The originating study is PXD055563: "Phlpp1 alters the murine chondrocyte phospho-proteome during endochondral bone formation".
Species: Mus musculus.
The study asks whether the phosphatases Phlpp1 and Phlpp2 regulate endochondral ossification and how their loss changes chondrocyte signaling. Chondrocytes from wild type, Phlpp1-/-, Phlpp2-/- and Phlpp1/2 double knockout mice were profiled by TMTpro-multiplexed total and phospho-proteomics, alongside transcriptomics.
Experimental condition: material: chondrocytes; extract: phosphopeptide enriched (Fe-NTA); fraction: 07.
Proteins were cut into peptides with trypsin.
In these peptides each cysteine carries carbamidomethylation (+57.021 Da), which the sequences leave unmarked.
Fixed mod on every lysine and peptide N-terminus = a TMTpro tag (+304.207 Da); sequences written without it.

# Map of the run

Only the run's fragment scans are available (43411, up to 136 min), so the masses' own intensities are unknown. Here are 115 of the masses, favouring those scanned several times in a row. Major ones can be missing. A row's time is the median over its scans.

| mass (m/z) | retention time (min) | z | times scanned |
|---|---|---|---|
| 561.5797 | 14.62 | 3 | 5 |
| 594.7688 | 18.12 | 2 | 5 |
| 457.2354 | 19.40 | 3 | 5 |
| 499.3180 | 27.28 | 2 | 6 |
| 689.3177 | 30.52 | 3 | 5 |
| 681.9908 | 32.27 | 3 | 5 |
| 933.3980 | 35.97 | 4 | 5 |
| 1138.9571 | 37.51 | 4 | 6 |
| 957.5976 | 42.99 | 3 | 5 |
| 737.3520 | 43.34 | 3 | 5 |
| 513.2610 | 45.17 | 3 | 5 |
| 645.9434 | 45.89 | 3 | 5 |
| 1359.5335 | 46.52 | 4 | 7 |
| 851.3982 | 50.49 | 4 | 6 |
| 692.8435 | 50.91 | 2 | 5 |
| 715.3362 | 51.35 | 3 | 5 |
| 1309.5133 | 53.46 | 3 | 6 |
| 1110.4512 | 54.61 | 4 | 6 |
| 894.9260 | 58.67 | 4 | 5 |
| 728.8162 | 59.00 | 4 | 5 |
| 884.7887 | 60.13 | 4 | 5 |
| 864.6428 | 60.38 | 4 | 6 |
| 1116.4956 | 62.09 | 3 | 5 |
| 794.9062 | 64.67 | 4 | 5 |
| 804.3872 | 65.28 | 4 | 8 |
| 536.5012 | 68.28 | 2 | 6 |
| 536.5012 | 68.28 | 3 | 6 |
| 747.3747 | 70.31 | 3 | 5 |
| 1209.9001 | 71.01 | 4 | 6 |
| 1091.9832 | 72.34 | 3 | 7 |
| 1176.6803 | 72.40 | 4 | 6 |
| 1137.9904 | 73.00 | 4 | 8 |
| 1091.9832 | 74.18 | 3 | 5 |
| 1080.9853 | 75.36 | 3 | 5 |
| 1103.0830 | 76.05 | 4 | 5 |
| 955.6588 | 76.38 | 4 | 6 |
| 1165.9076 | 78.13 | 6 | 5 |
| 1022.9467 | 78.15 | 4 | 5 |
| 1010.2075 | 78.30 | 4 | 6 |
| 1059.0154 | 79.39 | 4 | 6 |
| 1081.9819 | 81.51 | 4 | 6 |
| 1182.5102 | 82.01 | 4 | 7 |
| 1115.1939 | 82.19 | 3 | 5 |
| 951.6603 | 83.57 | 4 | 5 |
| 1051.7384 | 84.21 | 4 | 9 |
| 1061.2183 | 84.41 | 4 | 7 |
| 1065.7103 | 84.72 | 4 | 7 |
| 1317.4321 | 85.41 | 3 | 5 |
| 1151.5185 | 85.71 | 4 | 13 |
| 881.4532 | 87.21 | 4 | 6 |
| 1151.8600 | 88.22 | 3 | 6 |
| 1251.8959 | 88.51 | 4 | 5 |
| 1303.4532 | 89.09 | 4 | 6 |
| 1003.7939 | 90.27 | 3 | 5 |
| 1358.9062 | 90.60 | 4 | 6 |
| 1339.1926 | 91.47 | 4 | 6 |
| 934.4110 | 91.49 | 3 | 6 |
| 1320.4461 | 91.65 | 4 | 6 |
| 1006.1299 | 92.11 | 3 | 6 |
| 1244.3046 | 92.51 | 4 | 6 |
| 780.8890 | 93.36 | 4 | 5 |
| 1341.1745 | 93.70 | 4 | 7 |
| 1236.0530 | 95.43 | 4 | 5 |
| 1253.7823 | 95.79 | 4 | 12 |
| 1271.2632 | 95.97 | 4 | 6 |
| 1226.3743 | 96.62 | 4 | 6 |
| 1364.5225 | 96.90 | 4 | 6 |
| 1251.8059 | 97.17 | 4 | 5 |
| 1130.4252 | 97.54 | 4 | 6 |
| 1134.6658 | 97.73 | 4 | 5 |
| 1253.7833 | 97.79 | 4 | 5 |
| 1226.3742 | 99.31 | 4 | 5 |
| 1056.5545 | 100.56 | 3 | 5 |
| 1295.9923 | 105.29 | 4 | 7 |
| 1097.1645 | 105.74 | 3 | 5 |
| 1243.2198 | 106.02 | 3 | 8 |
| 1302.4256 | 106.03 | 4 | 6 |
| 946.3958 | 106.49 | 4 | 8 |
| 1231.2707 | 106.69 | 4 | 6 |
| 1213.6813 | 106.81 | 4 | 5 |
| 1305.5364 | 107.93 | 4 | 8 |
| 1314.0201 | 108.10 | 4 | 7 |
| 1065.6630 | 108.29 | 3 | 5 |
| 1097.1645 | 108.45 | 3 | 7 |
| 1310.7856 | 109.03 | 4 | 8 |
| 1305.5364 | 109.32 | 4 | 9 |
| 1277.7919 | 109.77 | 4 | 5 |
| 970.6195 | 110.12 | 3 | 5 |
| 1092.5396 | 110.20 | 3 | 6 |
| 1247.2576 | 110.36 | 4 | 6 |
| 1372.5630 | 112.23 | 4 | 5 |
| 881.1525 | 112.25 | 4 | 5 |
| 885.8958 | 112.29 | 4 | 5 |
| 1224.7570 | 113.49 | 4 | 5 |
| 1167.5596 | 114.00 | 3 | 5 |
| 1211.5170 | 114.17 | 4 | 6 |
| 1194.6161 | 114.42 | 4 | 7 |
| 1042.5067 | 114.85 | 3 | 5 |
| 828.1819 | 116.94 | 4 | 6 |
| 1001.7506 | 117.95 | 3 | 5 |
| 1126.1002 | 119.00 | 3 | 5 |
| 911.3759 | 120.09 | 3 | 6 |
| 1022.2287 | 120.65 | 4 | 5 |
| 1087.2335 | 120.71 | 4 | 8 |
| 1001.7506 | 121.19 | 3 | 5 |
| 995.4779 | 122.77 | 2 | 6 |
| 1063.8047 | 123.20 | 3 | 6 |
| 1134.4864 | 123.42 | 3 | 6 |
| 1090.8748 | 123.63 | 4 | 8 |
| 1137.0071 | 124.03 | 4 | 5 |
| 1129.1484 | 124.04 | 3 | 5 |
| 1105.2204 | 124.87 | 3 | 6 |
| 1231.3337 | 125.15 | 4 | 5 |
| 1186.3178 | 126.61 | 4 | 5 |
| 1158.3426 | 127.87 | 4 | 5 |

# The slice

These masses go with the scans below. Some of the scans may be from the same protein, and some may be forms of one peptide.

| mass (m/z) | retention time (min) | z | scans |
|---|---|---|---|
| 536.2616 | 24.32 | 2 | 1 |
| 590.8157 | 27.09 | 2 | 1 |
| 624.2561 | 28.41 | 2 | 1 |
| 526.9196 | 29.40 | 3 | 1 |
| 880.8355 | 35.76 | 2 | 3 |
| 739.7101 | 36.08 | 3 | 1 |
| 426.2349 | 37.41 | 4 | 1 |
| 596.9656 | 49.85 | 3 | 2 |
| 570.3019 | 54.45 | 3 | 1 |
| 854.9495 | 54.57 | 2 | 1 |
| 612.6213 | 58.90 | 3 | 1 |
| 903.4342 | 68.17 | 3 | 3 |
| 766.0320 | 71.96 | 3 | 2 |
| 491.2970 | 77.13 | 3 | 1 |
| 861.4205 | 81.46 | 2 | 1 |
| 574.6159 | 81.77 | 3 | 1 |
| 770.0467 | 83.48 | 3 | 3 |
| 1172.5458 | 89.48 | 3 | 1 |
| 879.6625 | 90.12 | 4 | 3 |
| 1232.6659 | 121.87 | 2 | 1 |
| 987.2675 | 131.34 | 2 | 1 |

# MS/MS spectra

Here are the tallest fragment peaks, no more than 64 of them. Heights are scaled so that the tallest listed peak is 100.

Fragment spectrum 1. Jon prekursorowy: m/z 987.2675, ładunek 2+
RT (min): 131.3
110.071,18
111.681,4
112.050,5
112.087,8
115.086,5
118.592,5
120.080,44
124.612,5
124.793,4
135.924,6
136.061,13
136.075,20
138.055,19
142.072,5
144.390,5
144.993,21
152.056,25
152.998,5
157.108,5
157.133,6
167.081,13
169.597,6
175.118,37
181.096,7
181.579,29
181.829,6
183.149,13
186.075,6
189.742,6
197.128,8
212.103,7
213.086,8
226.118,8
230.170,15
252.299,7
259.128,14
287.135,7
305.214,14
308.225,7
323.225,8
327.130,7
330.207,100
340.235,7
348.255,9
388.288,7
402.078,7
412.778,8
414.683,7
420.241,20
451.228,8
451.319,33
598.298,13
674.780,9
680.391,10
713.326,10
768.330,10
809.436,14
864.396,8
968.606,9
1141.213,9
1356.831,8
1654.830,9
Matches: unknown

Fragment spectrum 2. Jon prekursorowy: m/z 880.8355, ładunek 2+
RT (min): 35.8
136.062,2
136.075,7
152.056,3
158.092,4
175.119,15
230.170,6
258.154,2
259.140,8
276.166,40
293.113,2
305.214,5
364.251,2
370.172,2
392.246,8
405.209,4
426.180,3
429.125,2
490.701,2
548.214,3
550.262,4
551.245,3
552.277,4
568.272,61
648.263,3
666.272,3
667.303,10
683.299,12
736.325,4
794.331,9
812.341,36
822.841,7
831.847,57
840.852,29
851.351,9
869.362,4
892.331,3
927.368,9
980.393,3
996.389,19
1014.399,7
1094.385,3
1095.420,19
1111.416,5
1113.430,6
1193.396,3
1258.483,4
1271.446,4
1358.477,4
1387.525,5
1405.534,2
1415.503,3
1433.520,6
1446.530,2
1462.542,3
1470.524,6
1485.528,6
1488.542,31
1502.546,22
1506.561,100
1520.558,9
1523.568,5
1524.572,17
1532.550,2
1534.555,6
Matches: {"SCDS(+79.97)DEDYETR": "99%"}
Source protein: Pleckstrin homology domain-containing family H member 2 (Plekhh2, Q8C115)
Annotation:
* 136.075 = imm. Y
* 158.092 = y1-NH3
* 175.119 = y1
* 258.154 = y2-H2O
* 259.140 = y2-NH3
* 276.166 = y2
* 293.113 = YE internal
* 305.214 = whole tag
* 364.251 = a1
* 392.246 = b1
* 405.209 = y3
* 550.262 = y4-H2O
* 551.245 = y4-NH3
* 552.277 = b2
* 568.272 = y4
* 666.272 = y5-NH3
* 667.303 = b3
* 683.299 = y5
* 736.325 = b4-H3PO4
* 794.331 = y6-H2O
* 812.341 = y6
* 831.847 = prec-H3PO4²⁺
* 851.351 = b5-H3PO4
* 927.368 = y7
* 980.393 = b6-H3PO4
* 996.389 = y8-H3PO4
* 1095.420 = b7-H3PO4
* 1111.416 = y9-H3PO4
* 1193.396 = b7
* 1258.483 = b8-H3PO4
* 1271.446 = y10-H3PO4
* 1387.525 = b9-H3PO4

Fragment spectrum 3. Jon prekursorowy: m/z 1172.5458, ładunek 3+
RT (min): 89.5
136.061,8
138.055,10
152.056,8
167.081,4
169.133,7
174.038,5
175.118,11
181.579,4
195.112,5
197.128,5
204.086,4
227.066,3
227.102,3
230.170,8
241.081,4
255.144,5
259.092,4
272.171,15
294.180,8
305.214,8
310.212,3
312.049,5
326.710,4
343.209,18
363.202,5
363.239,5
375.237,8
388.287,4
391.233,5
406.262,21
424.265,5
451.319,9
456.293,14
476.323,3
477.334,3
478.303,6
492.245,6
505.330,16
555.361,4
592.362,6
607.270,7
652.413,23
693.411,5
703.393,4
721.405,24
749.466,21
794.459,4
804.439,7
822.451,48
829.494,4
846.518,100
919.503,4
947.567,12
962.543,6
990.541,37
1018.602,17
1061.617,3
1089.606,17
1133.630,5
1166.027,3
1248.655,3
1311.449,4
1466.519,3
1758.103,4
Matches: {"TVSETPAVPPVS(+79.97)EDEDDDDDATPPPVIAPR": "99%"}
Source protein: non-specific serine/threonine protein kinase (Pak1, G5E884)
Annotation:
* 169.133 = VP-CO internal
* 175.118 = y1
* 195.112 = PP internal
* 197.128 = VP internal
* 255.144 = y2-NH3
* 272.171 = y2
* 294.180 = VPP internal
* 305.214 = whole tag
* 310.212 = PVI internal
* 326.710 = y6²⁺
* 343.209 = y3
* 375.237 = y7²⁺
* 391.233 = PPPV internal
* 406.262 = b1
* 456.293 = y4
* 477.334 = a2
* 478.303 = PPVIA internal
* 505.330 = b2
* 555.361 = y5
* 592.362 = b3
* 652.413 = y6
* 693.411 = a4
* 703.393 = b4-H2O
* 721.405 = b4
* 749.466 = y7
* 794.459 = a5
* 804.439 = b5-H2O
* 822.451 = b5
* 829.494 = y8-NH3
* 846.518 = y8
* 919.503 = b6
* 947.567 = y9
* 962.543 = a7
* 990.541 = b7
* 1018.602 = y10
* 1061.617 = a8
* 1089.606 = b8
* 1133.630 = y11
* 1248.655 = y12

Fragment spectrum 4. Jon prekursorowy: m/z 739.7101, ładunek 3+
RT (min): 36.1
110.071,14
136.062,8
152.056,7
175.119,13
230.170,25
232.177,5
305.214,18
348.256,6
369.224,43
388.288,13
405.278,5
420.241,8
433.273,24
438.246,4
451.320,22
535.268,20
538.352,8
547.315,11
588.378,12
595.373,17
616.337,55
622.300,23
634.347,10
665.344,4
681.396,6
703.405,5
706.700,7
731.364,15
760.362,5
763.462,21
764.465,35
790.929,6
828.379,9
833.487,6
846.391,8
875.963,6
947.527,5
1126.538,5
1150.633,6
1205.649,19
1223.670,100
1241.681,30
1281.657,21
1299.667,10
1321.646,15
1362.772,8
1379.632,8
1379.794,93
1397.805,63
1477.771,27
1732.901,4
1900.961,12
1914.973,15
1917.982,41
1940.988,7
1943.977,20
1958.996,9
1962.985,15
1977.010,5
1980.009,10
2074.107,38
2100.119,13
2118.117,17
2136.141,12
Matches: {"QQTNKENETS(+79.97)PPR": "85%"}
Source protein: Serologically defined colon cancer antigen 8 homolog (Sdccag8, Q80UF4)
Annotation:
* 175.119 = y1
* 305.214 = whole tag
* 369.224 = y3
* 405.278 = a1
* 433.273 = b1
* 438.246 = y4-H3PO4
* 790.929 = b8²⁺
* 875.963 = b10-H3PO4²⁺

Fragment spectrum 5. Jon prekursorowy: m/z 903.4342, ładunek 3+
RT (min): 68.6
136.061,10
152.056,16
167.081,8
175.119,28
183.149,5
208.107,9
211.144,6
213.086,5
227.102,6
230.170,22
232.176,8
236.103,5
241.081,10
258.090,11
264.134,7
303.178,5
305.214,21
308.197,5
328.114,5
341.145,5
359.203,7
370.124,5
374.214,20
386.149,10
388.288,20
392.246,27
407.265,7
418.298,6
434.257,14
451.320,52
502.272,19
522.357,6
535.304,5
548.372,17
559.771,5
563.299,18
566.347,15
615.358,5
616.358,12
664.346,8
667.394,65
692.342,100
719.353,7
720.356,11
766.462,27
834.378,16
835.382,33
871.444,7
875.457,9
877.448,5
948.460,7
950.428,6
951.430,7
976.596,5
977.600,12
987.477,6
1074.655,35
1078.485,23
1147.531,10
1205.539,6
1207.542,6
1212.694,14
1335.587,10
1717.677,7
Matches: {"EEEPCQQSSSS(+79.97)PPLVTDK with an M+2 precursor": "80%", "EEEPCQQSSS(+79.97)SPPLVTDK with an M+2 precursor": "10%"}
These differ only in where the modification sits.
Source protein: Nuclear envelope pore membrane protein POM 121 (Pom121, Q8K3Z9)
Annotation under the best match:
* 305.214 = whole tag
* 308.197 = PPL internal
* 386.149 = PCQ internal
* 407.265 = PPLV internal
* 434.257 = b1
* 451.320 = y1
* 535.304 = a2
* 563.299 = b2
* 566.347 = y2
* 615.358 = y9-H3PO4²⁺
* 664.346 = y9²⁺
* 667.394 = y3
* 692.342 = b3
* 766.462 = y4
* 976.596 = y6
* 977.600 = y6 isotope
* 1205.539 = b7

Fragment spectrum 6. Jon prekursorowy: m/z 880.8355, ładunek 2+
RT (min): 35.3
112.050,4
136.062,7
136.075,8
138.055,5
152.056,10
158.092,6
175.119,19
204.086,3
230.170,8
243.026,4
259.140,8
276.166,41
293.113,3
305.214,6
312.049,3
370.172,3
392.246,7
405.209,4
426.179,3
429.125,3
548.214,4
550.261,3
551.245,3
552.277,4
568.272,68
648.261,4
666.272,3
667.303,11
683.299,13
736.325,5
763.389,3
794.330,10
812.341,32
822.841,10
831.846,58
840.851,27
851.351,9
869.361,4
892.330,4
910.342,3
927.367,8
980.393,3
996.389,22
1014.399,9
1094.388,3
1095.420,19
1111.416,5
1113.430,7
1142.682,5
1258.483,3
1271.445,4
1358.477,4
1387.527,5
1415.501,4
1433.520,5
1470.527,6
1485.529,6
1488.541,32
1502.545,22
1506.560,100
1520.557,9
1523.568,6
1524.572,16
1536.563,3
The same precursor as scan 2 and at about the same time. Recurring here: that scan's b3, y1, y2, y3, y4, y5, y6 and y7.
Matches: {"SCDS(+79.97)DEDYETR": "99%"}
Source protein: Pleckstrin homology domain-containing family H member 2 (Plekhh2, Q8C115)
Annotation:
* 136.075 = imm. Y
* 158.092 = y1-NH3
* 175.119 = y1
* 259.140 = y2-NH3
* 276.166 = y2
* 293.113 = YE internal
* 305.214 = whole tag
* 392.246 = b1
* 405.209 = y3
* 550.261 = y4-H2O
* 551.245 = y4-NH3
* 552.277 = b2
* 568.272 = y4
* 666.272 = y5-NH3
* 667.303 = b3
* 683.299 = y5
* 736.325 = b4-H3PO4
* 794.330 = y6-H2O
* 812.341 = y6
* 831.846 = prec-H3PO4²⁺
* 851.351 = b5-H3PO4
* 910.342 = y7-NH3
* 927.367 = y7
* 980.393 = b6-H3PO4
* 996.389 = y8-H3PO4
* 1095.420 = b7-H3PO4
* 1111.416 = y9-H3PO4
* 1258.483 = b8-H3PO4
* 1271.445 = y10-H3PO4
* 1387.527 = b9-H3PO4

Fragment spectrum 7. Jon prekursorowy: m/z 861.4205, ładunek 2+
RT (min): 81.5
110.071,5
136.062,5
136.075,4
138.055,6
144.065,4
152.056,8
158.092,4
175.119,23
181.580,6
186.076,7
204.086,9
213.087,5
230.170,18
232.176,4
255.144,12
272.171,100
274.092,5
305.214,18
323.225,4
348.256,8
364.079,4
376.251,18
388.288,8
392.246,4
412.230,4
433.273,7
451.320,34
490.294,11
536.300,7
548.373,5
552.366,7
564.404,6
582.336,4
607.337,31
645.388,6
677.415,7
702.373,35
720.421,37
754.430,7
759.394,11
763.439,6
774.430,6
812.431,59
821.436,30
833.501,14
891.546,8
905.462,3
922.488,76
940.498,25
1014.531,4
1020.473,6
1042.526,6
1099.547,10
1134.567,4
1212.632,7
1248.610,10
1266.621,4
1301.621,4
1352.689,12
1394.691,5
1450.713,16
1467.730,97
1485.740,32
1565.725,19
Matches: {"AGGPDGPWGIGT(+79.97)PR": "99%"}
Source protein: Rho guanine nucleotide exchange factor 40 (Arhgef40, Q3UPH7)
Annotation:
* 158.092 = y1-NH3
* 175.119 = y1
* 213.087 = PD internal
* 255.144 = y2-NH3
* 272.171 = y2
* 305.214 = whole tag
* 348.256 = a1
* 376.251 = b1
* 412.230 = y4-H3PO4
* 433.273 = b2
* 490.294 = b3
* 582.336 = y6-H3PO4
* 702.373 = b5
* 759.394 = b6
* 812.431 = prec-H3PO4²⁺
* 922.488 = y9-H3PO4
* 1014.531 = a8
* 1020.473 = y9
* 1042.526 = b8
* 1099.547 = b9
* 1134.567 = y11-H3PO4
* 1212.632 = b10
* 1248.610 = y13-H3PO4
* 1352.689 = b12-H3PO4

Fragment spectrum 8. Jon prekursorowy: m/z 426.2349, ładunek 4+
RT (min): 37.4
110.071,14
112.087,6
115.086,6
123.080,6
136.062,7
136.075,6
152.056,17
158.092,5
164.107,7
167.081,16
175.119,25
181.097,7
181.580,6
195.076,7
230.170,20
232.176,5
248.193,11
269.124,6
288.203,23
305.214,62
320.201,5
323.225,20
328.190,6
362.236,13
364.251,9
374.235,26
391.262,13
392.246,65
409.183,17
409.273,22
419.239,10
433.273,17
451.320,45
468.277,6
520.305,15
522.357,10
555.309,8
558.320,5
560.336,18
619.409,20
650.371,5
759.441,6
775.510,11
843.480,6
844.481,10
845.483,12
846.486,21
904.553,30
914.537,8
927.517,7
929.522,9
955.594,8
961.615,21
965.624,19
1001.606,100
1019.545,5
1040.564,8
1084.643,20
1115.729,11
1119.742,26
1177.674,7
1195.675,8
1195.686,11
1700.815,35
Matches: {"SQT(+79.97)PERPAK": "99%"}
Source protein: Nuclear envelope pore membrane protein POM 121 (Pom121, Q8K3Z9)
Annotation:
* 112.087 = imm. R-NH3
* 305.214 = whole tag
* 364.251 = a1
* 392.246 = b1
* 451.320 = y1
* 520.305 = b2
* 522.357 = y2
* 619.409 = y3
* 775.510 = y4
* 904.553 = y5
* 1001.606 = y6
* 1084.643 = y7-H3PO4

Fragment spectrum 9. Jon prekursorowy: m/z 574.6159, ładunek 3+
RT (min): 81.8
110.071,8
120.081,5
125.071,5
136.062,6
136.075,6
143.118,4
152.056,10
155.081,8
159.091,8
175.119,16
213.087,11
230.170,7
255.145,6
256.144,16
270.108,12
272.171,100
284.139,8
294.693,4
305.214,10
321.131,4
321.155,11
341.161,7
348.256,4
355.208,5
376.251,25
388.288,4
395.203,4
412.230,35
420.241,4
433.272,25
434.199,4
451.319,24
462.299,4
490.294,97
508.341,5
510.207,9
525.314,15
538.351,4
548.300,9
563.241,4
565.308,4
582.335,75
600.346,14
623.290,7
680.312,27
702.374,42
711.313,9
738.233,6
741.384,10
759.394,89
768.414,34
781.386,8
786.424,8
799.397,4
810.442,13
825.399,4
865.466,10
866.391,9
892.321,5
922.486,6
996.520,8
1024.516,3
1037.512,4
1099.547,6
Same neutral mass as scan 7, in a different charge state and at about the same time. The peaks in common include that scan's b1, b2, b3, b5, b6, b9, y1 and y2.
Matches: {"AGGPDGPWGIGT(+79.97)PR": "99%"}
Source protein: Rho guanine nucleotide exchange factor 40 (Arhgef40, Q3UPH7)
Annotation:
* 155.081 = GP internal
* 159.091 = imm. W
* 175.119 = y1
* 213.087 = PD internal
* 255.145 = y2-NH3
* 256.144 = PW-CO internal
* 270.108 = GPD internal
* 272.171 = y2
* 284.139 = PW internal
* 305.214 = whole tag
* 341.161 = GPW internal
* 348.256 = a1
* 355.208 = y3-H3PO4
* 376.251 = b1
* 412.230 = y4-H3PO4
* 433.272 = b2
* 462.299 = a3
* 490.294 = b3
* 510.207 = y4
* 525.314 = y5-H3PO4
* 582.335 = y6-H3PO4
* 623.290 = y5
* 680.312 = y6
* 702.374 = b5
* 741.384 = b6-H2O
* 759.394 = b6
* 768.414 = y7-H3PO4
* 865.466 = y8-H3PO4
* 866.391 = y7
* 922.486 = y9-H3PO4
* 1024.516 = b8-H2O
* 1037.512 = y10-H3PO4
* 1099.547 = b9

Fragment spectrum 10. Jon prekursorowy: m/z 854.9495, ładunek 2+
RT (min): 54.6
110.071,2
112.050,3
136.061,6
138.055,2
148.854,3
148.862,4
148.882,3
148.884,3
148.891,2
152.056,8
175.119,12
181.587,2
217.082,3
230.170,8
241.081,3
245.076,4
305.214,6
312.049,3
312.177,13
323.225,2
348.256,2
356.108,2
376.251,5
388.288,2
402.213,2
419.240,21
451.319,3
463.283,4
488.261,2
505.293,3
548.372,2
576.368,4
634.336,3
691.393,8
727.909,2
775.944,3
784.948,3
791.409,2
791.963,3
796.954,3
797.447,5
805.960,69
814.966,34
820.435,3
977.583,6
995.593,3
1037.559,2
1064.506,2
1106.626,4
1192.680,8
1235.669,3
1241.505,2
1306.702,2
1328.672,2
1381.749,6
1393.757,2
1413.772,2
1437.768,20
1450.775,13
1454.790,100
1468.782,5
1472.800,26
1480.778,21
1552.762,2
Matches: {"AEEGKS(+79.97)PFR": "99%"}
Source protein: Zinc finger protein 609 (Znf609, Q8BZ47)
Annotation:
* 175.119 = y1
* 305.214 = whole tag
* 348.256 = a1
* 376.251 = b1
* 402.213 = y3-NH3
* 419.240 = y3
* 488.261 = y4-H3PO4
* 505.293 = b2
* 634.336 = b3
* 805.960 = prec-H3PO4²⁺
* 977.583 = y6-H3PO4
* 1106.626 = b5-NH3
* 1192.680 = b6-H3PO4
* 1235.669 = y8-H3PO4

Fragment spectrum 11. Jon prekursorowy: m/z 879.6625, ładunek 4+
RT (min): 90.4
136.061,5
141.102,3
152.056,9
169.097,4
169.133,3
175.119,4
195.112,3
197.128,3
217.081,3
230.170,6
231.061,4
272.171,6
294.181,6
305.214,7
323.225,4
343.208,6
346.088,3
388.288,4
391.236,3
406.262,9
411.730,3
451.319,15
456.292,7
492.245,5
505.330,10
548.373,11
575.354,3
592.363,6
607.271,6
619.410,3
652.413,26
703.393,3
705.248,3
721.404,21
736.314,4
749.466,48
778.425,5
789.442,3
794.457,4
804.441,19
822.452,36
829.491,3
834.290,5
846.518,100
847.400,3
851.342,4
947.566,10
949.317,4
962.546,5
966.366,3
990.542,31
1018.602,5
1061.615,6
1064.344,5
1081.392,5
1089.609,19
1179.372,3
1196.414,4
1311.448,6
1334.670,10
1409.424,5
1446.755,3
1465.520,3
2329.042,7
The same neutral mass as scan 3, in a different charge state. Shared peaks include scan 3's y2, y3, y4, y6, y7, y8, y9 and y10.
Matches: {"TVSETPAVPPVS(+79.97)EDEDDDDDATPPPVIAPR": "99%"}
Source protein: non-specific serine/threonine protein kinase (Pak1, G5E884)
Annotation:
* 141.102 = PA-CO internal
* 169.097 = PA internal
* 169.133 = VP-CO internal
* 175.119 = y1
* 195.112 = PP internal
* 197.128 = VP internal
* 217.081 = SE internal
* 231.061 = DD internal
* 272.171 = y2
* 294.181 = VPP internal
* 305.214 = whole tag
* 343.208 = y3
* 346.088 = DDD internal
* 391.236 = PPPV internal
* 406.262 = b1
* 456.292 = y4
* 505.330 = b2
* 575.354 = PPPVIA internal
* 592.363 = b3
* 652.413 = y6
* 703.393 = b4-H2O
* 705.248 = PPVS(+79.97)ED internal
* 721.404 = b4
* 749.466 = y7
* 794.457 = a5
* 804.441 = b5-H2O
* 822.452 = b5
* 829.491 = y8-NH3
* 846.518 = y8
* 947.566 = y9
* 962.546 = a7
* 990.542 = b7
* 1018.602 = y10
* 1061.615 = a8
* 1089.609 = b8
* 2329.042 = y22-H3PO4

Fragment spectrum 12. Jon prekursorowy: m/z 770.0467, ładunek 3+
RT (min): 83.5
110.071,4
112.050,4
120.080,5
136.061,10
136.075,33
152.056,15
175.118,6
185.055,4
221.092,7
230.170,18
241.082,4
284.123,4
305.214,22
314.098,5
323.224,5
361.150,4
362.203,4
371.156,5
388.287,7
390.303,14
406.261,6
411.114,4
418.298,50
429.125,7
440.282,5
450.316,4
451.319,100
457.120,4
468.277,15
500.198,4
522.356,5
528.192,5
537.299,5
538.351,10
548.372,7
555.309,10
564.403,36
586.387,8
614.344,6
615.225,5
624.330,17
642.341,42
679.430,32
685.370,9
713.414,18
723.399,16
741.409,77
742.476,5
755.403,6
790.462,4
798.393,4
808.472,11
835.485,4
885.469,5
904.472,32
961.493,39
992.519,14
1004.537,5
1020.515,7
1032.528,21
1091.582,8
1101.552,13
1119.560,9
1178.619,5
Matches: {"YSSVYGASVS(+79.97)DEDLK": "99%"}
Source protein: MICOS complex subunit Mic19 (Chchd3, Q9CRB9)
Annotation:
* 136.075 = imm. Y
* 221.092 = YG internal
* 305.214 = whole tag
* 440.282 = a1
* 451.319 = y1
* 468.277 = b1
* 537.299 = b2-H2O
* 555.309 = b2
* 564.403 = y2
* 614.344 = a3
* 624.330 = b3-H2O
* 642.341 = b3
* 679.430 = y3
* 713.414 = a4
* 723.399 = b4-H2O
* 741.409 = b4
* 790.462 = y4-H2O
* 808.472 = y4
* 904.472 = b5
* 961.493 = b6
* 992.519 = y6-H3PO4
* 1004.537 = a7
* 1032.528 = b7
* 1091.582 = y7-H3PO4
* 1101.552 = b8-H2O
* 1119.560 = b8
* 1178.619 = y8-H3PO4

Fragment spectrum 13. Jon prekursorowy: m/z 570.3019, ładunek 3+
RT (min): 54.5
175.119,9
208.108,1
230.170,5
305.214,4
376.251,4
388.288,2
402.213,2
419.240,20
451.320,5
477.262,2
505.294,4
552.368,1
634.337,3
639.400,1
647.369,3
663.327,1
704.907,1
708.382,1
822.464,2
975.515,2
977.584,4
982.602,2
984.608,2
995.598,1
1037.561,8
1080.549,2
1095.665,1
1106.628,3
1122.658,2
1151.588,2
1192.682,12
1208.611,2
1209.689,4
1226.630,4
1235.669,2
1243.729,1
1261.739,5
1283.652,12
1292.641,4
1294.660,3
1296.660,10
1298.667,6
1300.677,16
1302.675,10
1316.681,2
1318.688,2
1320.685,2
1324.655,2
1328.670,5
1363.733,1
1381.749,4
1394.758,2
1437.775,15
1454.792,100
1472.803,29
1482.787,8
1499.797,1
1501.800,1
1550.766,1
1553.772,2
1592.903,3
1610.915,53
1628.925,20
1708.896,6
The same neutral mass as scan 10, at another charge and at about the same time. Recurring here: that scan's b1, b2, b3, y1 and y3.
Matches: {"AEEGKS(+79.97)PFR": "90%"}
Source protein: Zinc finger protein 609 (Znf609, Q8BZ47)
Annotation:
* 175.119 = y1
* 305.214 = whole tag
* 376.251 = b1
* 402.213 = y3-NH3
* 419.240 = y3
* 505.294 = b2
* 634.337 = b3
* 977.584 = y6-H3PO4
* 1106.628 = b5-NH3
* 1192.682 = b6-H3PO4
* 1235.669 = y8-H3PO4
* 1708.896 = prec

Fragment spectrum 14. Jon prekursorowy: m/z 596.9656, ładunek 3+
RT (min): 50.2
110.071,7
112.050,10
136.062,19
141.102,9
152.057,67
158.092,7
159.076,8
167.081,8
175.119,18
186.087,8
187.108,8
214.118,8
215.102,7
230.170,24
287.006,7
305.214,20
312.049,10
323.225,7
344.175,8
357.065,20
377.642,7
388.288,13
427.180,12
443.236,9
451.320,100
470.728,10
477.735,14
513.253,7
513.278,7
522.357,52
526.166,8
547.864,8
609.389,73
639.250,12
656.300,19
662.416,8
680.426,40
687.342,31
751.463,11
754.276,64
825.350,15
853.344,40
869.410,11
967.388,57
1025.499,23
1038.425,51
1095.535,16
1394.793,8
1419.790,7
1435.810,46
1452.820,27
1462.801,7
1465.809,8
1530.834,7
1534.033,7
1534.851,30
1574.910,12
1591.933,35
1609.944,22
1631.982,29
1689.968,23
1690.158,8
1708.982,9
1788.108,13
Matches: unknown

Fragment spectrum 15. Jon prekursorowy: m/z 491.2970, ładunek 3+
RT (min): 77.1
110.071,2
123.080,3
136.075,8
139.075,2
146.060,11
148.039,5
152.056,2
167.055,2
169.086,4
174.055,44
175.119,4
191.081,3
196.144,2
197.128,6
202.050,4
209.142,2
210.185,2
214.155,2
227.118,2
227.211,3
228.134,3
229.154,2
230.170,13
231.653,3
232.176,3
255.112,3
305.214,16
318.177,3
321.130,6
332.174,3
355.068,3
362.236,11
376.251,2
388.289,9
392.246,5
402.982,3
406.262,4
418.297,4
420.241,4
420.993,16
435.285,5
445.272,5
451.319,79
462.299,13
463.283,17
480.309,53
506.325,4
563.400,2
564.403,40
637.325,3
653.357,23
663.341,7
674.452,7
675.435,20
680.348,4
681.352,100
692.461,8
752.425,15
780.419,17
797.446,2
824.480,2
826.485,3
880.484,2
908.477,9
Matches: {"GTW(+31.99)VQLK": "90%"}
Source protein: Large ribosomal subunit protein eL21 (Rpl21, O09167)
Annotation:
* 228.134 = VQ internal
* 305.214 = whole tag
* 362.236 = b1
* 435.285 = a2
* 445.272 = b2-H2O
* 451.319 = y1
* 463.283 = b2
* 564.403 = y2
* 653.357 = a3
* 663.341 = b3-H2O
* 674.452 = y3-H2O
* 675.435 = y3-NH3
* 681.352 = b3
* 692.461 = y3
* 752.425 = a4
* 780.419 = b4
* 880.484 = a5
* 908.477 = b5

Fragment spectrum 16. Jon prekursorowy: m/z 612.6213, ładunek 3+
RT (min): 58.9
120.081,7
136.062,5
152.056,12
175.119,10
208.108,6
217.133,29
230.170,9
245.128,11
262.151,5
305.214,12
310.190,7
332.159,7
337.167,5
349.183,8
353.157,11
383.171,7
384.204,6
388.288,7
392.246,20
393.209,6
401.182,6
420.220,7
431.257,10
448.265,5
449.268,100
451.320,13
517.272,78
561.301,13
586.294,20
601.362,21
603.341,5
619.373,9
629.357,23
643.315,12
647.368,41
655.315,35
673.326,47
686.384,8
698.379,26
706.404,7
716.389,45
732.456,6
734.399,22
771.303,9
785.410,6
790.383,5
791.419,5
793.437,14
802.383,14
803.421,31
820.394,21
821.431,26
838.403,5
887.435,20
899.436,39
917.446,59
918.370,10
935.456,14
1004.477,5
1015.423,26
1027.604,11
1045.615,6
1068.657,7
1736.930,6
Matches: {"SGPTSSPFSS(+79.97)PASSR": "98%"}
Source protein: Nuclear envelope pore membrane protein POM 121 (Pom121, Q8K3Z9)
Annotation:
* 120.081 = imm. F
* 175.119 = y1
* 217.133 = PF-CO internal
* 245.128 = PF internal
* 262.151 = y2
* 305.214 = whole tag
* 332.159 = y3-NH3
* 337.167 = y7-H3PO4²⁺
* 349.183 = y3
* 392.246 = b1
* 420.220 = y4
* 431.257 = b2-H2O
* 449.268 = b2
* 517.272 = y5
* 586.294 = y6-H3PO4
* 619.373 = a4
* 629.357 = b4-H2O
* 647.368 = b4
* 673.326 = y7-H3PO4
* 706.404 = a5
* 716.389 = b5-H2O
* 734.399 = b5
* 771.303 = y7
* 793.437 = a6
* 803.421 = b6-H2O
* 820.394 = y8-H3PO4
* 821.431 = b6
* 917.446 = y9-H3PO4
* 918.370 = y8
* 1004.477 = y10-H3PO4
* 1015.423 = y9

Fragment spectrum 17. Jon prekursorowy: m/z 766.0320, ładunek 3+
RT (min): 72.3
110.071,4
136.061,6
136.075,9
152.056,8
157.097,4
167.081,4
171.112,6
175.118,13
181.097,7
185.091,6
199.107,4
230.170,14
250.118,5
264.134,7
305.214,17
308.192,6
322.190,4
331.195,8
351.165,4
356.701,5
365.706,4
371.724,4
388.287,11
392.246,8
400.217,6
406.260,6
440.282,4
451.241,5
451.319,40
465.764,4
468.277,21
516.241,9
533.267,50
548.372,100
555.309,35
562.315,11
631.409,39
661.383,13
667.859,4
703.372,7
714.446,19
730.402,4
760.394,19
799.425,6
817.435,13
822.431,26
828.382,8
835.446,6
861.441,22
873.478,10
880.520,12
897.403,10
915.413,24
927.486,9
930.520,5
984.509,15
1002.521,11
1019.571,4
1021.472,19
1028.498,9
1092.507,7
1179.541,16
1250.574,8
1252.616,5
Matches: {"TS(+79.97)SVSSLASACTGGIPSSSR": "50%", "TSS(+79.97)VSSLASACTGGIPSSSR": "45%"}
These differ only in where the modification sits.
Source protein: Nuclear envelope pore membrane protein POM 121 (Pom121, Q8K3Z9)
Annotation under the best match:
* 175.118 = y1
* 305.214 = whole tag
* 406.260 = b1
* 516.241 = y5-NH3
* 533.267 = y5
* 562.315 = b3-H3PO4
* 661.383 = b4-H3PO4
* 703.372 = y7
* 760.394 = y8
* 828.382 = b5-H2O
* 835.446 = b6-H3PO4
* 861.441 = y9
* 915.413 = b6-H2O
* 1019.571 = b8-H3PO4
* 1021.472 = y10
* 1028.498 = b7-H2O
* 1092.507 = y11
* 1179.541 = y12
* 1250.574 = y13

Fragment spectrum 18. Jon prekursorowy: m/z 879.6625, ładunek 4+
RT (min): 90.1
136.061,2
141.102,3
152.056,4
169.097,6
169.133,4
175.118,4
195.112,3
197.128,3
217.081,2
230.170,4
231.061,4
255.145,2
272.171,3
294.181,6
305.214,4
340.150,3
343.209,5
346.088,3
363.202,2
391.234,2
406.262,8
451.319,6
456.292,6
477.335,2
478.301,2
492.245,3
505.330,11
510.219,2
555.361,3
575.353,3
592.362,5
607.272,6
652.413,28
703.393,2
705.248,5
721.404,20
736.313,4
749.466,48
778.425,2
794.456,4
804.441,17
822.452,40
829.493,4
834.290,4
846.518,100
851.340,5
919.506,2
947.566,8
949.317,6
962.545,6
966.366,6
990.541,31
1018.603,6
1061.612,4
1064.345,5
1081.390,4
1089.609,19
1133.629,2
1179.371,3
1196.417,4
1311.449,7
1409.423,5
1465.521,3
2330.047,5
Same precursor as scan 11 and at about the same time. The peaks in common include that scan's y2, y3, y4, y6, y7, y8, y9 and y10.
Matches: {"TVSETPAVPPVS(+79.97)EDEDDDDDATPPPVIAPR": "99%"}
Source protein: non-specific serine/threonine protein kinase (Pak1, G5E884)
Annotation:
* 141.102 = PA-CO internal
* 169.097 = PA internal
* 169.133 = VP-CO internal
* 175.118 = y1
* 195.112 = PP internal
* 197.128 = VP internal
* 217.081 = SE internal
* 231.061 = DD internal
* 255.145 = y2-NH3
* 272.171 = y2
* 294.181 = VPP internal
* 305.214 = whole tag
* 343.209 = y3
* 346.088 = DDD internal
* 391.234 = PPPV internal
* 406.262 = b1
* 456.292 = y4
* 477.335 = a2
* 478.301 = PPVIA internal
* 505.330 = b2
* 555.361 = y5
* 575.353 = PPPVIA internal
* 592.362 = b3
* 652.413 = y6
* 703.393 = b4-H2O
* 705.248 = PPVS(+79.97)ED internal
* 721.404 = b4
* 749.466 = y7
* 794.456 = a5
* 804.441 = b5-H2O
* 822.452 = b5
* 829.493 = y8-NH3
* 846.518 = y8
* 919.506 = b6
* 947.566 = y9
* 962.545 = a7
* 990.541 = b7
* 1018.603 = y10
* 1061.612 = a8
* 1089.609 = b8
* 1133.629 = y11

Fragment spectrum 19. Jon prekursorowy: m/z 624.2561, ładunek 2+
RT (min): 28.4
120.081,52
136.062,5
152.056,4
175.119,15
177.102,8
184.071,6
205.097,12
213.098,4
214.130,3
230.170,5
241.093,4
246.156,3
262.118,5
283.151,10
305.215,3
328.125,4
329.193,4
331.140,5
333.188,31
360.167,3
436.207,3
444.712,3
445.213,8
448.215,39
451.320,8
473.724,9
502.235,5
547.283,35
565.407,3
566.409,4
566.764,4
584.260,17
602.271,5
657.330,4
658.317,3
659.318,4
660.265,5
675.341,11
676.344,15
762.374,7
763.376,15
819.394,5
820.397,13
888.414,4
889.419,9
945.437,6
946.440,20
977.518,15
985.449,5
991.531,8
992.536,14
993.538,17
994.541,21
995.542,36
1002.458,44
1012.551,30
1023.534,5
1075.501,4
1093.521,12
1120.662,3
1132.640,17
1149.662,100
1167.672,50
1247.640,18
Matches: no reliable match

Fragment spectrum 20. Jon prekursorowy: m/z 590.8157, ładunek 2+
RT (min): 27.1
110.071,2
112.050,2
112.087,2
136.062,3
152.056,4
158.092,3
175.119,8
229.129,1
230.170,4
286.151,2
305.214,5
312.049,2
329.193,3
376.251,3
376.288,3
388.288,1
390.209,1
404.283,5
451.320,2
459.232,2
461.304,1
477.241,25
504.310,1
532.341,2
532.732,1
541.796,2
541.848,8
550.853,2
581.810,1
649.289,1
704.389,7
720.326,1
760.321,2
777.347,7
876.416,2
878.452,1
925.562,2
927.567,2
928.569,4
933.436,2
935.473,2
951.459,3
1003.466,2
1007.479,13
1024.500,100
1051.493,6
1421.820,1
Matches: {"VGAGDSSGAR": "99%"}
Source protein: Very-long-chain (3R)-3-hydroxyacyl-CoA dehydratase 2 (Hacd2, Q9D3B1)
Annotation:
* 112.087 = imm. R-NH3
* 158.092 = y1-NH3
* 175.119 = y1
* 229.129 = y2-NH3
* 286.151 = y3-NH3
* 305.214 = whole tag
* 376.288 = a1
* 390.209 = y4
* 404.283 = b1
* 459.232 = y5-H2O
* 461.304 = b2
* 477.241 = y5
* 532.341 = b3
* 581.810 = prec-H2O²⁺
* 649.289 = y7
* 704.389 = b5
* 720.326 = y8
* 760.321 = y9-NH3
* 777.347 = y9
* 878.452 = b7
* 935.473 = b8

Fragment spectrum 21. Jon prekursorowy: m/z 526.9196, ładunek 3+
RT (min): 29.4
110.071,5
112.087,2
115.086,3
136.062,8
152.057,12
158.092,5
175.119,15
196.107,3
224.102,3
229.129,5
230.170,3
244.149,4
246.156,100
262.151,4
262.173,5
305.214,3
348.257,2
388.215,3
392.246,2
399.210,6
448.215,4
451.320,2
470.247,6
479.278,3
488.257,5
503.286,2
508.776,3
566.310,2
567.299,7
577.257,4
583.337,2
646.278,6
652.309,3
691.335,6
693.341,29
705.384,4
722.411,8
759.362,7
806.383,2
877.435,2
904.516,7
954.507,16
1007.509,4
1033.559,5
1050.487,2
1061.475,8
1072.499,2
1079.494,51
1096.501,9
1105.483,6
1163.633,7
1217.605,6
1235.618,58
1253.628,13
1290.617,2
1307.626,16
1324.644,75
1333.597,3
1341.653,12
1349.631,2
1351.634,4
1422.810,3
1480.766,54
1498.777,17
Matches: {"SSSRLS(+79.97)ESDAR": "99%"}
Source protein: Pleckstrin homology domain-containing family H member 2 (Plekhh2, Q8C115)
Annotation:
* 112.087 = imm. R-NH3
* 158.092 = y1-NH3
* 175.119 = y1
* 229.129 = y2-NH3
* 246.156 = y2
* 305.214 = whole tag
* 392.246 = b1
* 448.215 = y4
* 479.278 = b2
* 566.310 = b3
* 577.257 = y5
* 646.278 = y6-H3PO4
* 705.384 = b4-NH3
* 722.411 = b4
* 759.362 = y7-H3PO4
* 904.516 = b6-H3PO4
* 1033.559 = b7-H3PO4
* 1235.618 = b9-H3PO4
* 1333.597 = b9

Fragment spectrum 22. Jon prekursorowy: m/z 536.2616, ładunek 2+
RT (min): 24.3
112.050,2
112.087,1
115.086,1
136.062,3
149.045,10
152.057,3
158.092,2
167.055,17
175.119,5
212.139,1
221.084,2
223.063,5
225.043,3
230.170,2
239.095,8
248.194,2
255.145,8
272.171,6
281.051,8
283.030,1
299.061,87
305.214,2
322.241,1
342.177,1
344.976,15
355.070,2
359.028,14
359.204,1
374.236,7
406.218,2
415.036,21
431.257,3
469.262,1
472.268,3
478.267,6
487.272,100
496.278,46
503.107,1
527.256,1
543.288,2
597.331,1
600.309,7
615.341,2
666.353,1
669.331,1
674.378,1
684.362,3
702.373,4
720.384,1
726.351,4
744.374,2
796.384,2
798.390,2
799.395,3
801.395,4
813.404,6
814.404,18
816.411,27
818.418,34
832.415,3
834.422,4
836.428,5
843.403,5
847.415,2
Matches: {"S(+79.97)GPSSPR": "99%"}
Source protein: Pleckstrin homology domain-containing family H member 2 (Plekhh2, Q8C115)
Annotation:
* 112.087 = imm. R-NH3
* 158.092 = y1-NH3
* 175.119 = y1
* 255.145 = y2-NH3
* 272.171 = y2
* 305.214 = whole tag
* 342.177 = y3-NH3
* 359.204 = y3
* 431.257 = b2-H3PO4
* 487.272 = prec-H3PO4²⁺
* 527.256 = prec-H2O²⁺
* 543.288 = y5
* 600.309 = y6
* 615.341 = b4-H3PO4
* 702.373 = b5-H3PO4

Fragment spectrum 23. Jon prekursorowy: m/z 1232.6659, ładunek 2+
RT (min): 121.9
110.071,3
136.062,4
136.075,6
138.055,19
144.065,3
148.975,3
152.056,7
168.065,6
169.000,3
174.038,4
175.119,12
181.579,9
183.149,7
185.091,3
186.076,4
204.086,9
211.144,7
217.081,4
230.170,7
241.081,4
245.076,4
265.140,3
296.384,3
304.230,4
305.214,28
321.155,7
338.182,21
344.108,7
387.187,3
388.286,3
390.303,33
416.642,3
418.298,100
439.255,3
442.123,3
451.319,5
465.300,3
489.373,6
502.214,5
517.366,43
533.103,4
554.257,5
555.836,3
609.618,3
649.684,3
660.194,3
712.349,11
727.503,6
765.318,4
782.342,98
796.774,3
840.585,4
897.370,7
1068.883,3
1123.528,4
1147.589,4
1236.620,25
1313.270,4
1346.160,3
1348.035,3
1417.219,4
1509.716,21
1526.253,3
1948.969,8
Matches: {"LVPLLDTGDIIIDGGNSEYR": "99%"}
Source protein: 6-phosphogluconate dehydrogenase, decarboxylating (Pgd, Q9DCD0)
Annotation:
* 136.075 = imm. Y
* 175.119 = y1
* 183.149 = PL-CO internal
* 211.144 = PL internal
* 217.081 = DT internal
* 305.214 = whole tag
* 321.155 = y2-NH3
* 338.182 = y2
* 387.187 = LDTG internal
* 390.303 = a1
* 418.298 = b1
* 439.255 = PLLD internal
* 489.373 = a2
* 517.366 = b2
* 554.257 = y4
* 727.503 = b4
* 765.318 = y7-NH3
* 782.342 = y7
* 840.585 = b5
* 897.370 = y8
* 1123.528 = y10
* 1236.620 = y11
* 1509.716 = y14

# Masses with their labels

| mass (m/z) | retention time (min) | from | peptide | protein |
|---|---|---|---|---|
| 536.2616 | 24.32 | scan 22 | S(+79.97)GPSSPR | Plekhh2 |
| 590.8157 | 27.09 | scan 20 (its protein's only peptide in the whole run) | VGAGDSSGAR | Hacd2 (rests on one peptide) |
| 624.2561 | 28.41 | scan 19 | no label | - |
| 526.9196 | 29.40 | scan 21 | SSSRLS(+79.97)ESDAR | Plekhh2 |
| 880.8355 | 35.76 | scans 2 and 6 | SCDS(+79.97)DEDYETR | Plekhh2 |
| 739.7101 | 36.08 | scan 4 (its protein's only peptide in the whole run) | QQTNKENETS(+79.97)PPR | Sdccag8 (rests on one peptide) |
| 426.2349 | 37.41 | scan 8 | SQT(+79.97)PERPAK | Pom121 |
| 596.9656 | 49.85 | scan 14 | no label | - |
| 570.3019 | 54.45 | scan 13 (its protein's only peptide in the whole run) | AEEGKS(+79.97)PFR | Znf609 (rests on one peptide) |
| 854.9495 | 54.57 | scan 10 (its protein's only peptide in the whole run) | AEEGKS(+79.97)PFR | Znf609 (rests on one peptide) |
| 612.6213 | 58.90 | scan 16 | SGPTSSPFSS(+79.97)PASSR | Pom121 |
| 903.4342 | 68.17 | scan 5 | EEEPCQQSSSS(+79.97)PPLVTDK with an M+2 precursor (site uncertain) | Pom121 |
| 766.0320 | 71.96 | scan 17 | TS(+79.97)SVSSLASACTGGIPSSSR (site uncertain) | Pom121 |
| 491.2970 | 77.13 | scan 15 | GTW(+31.99)VQLK | Rpl21 |
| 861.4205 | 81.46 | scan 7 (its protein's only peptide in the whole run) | AGGPDGPWGIGT(+79.97)PR | Arhgef40 (rests on one peptide) |
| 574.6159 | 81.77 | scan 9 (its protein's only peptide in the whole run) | AGGPDGPWGIGT(+79.97)PR | Arhgef40 (rests on one peptide) |
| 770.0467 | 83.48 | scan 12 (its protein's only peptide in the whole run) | YSSVYGASVS(+79.97)DEDLK | Chchd3 (rests on one peptide) |
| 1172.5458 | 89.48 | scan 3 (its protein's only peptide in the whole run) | TVSETPAVPPVS(+79.97)EDEDDDDDATPPPVIAPR | Pak1 (rests on one peptide) |
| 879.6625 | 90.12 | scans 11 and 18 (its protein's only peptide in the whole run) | TVSETPAVPPVS(+79.97)EDEDDDDDATPPPVIAPR | Pak1 (rests on one peptide) |
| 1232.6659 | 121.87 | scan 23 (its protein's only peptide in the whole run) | LVPLLDTGDIIIDGGNSEYR | Pgd (rests on one peptide) |
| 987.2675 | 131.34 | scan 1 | no label | - |

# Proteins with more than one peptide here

- Scans 2, 6, 21 and 22: 3 peptides of Pleckstrin homology domain-containing family H member 2 (Plekhh2, Q8C115). These scans cover residues 631-641, 644-650 and 865-875 of its 1491 residues.
- Scans 5, 8, 16 and 17: 4 peptides of Nuclear envelope pore membrane protein POM 121 (Pom121, Q8K3Z9). These scans cover residues 365-384, 404-427 and 431-448 of its 1200 residues.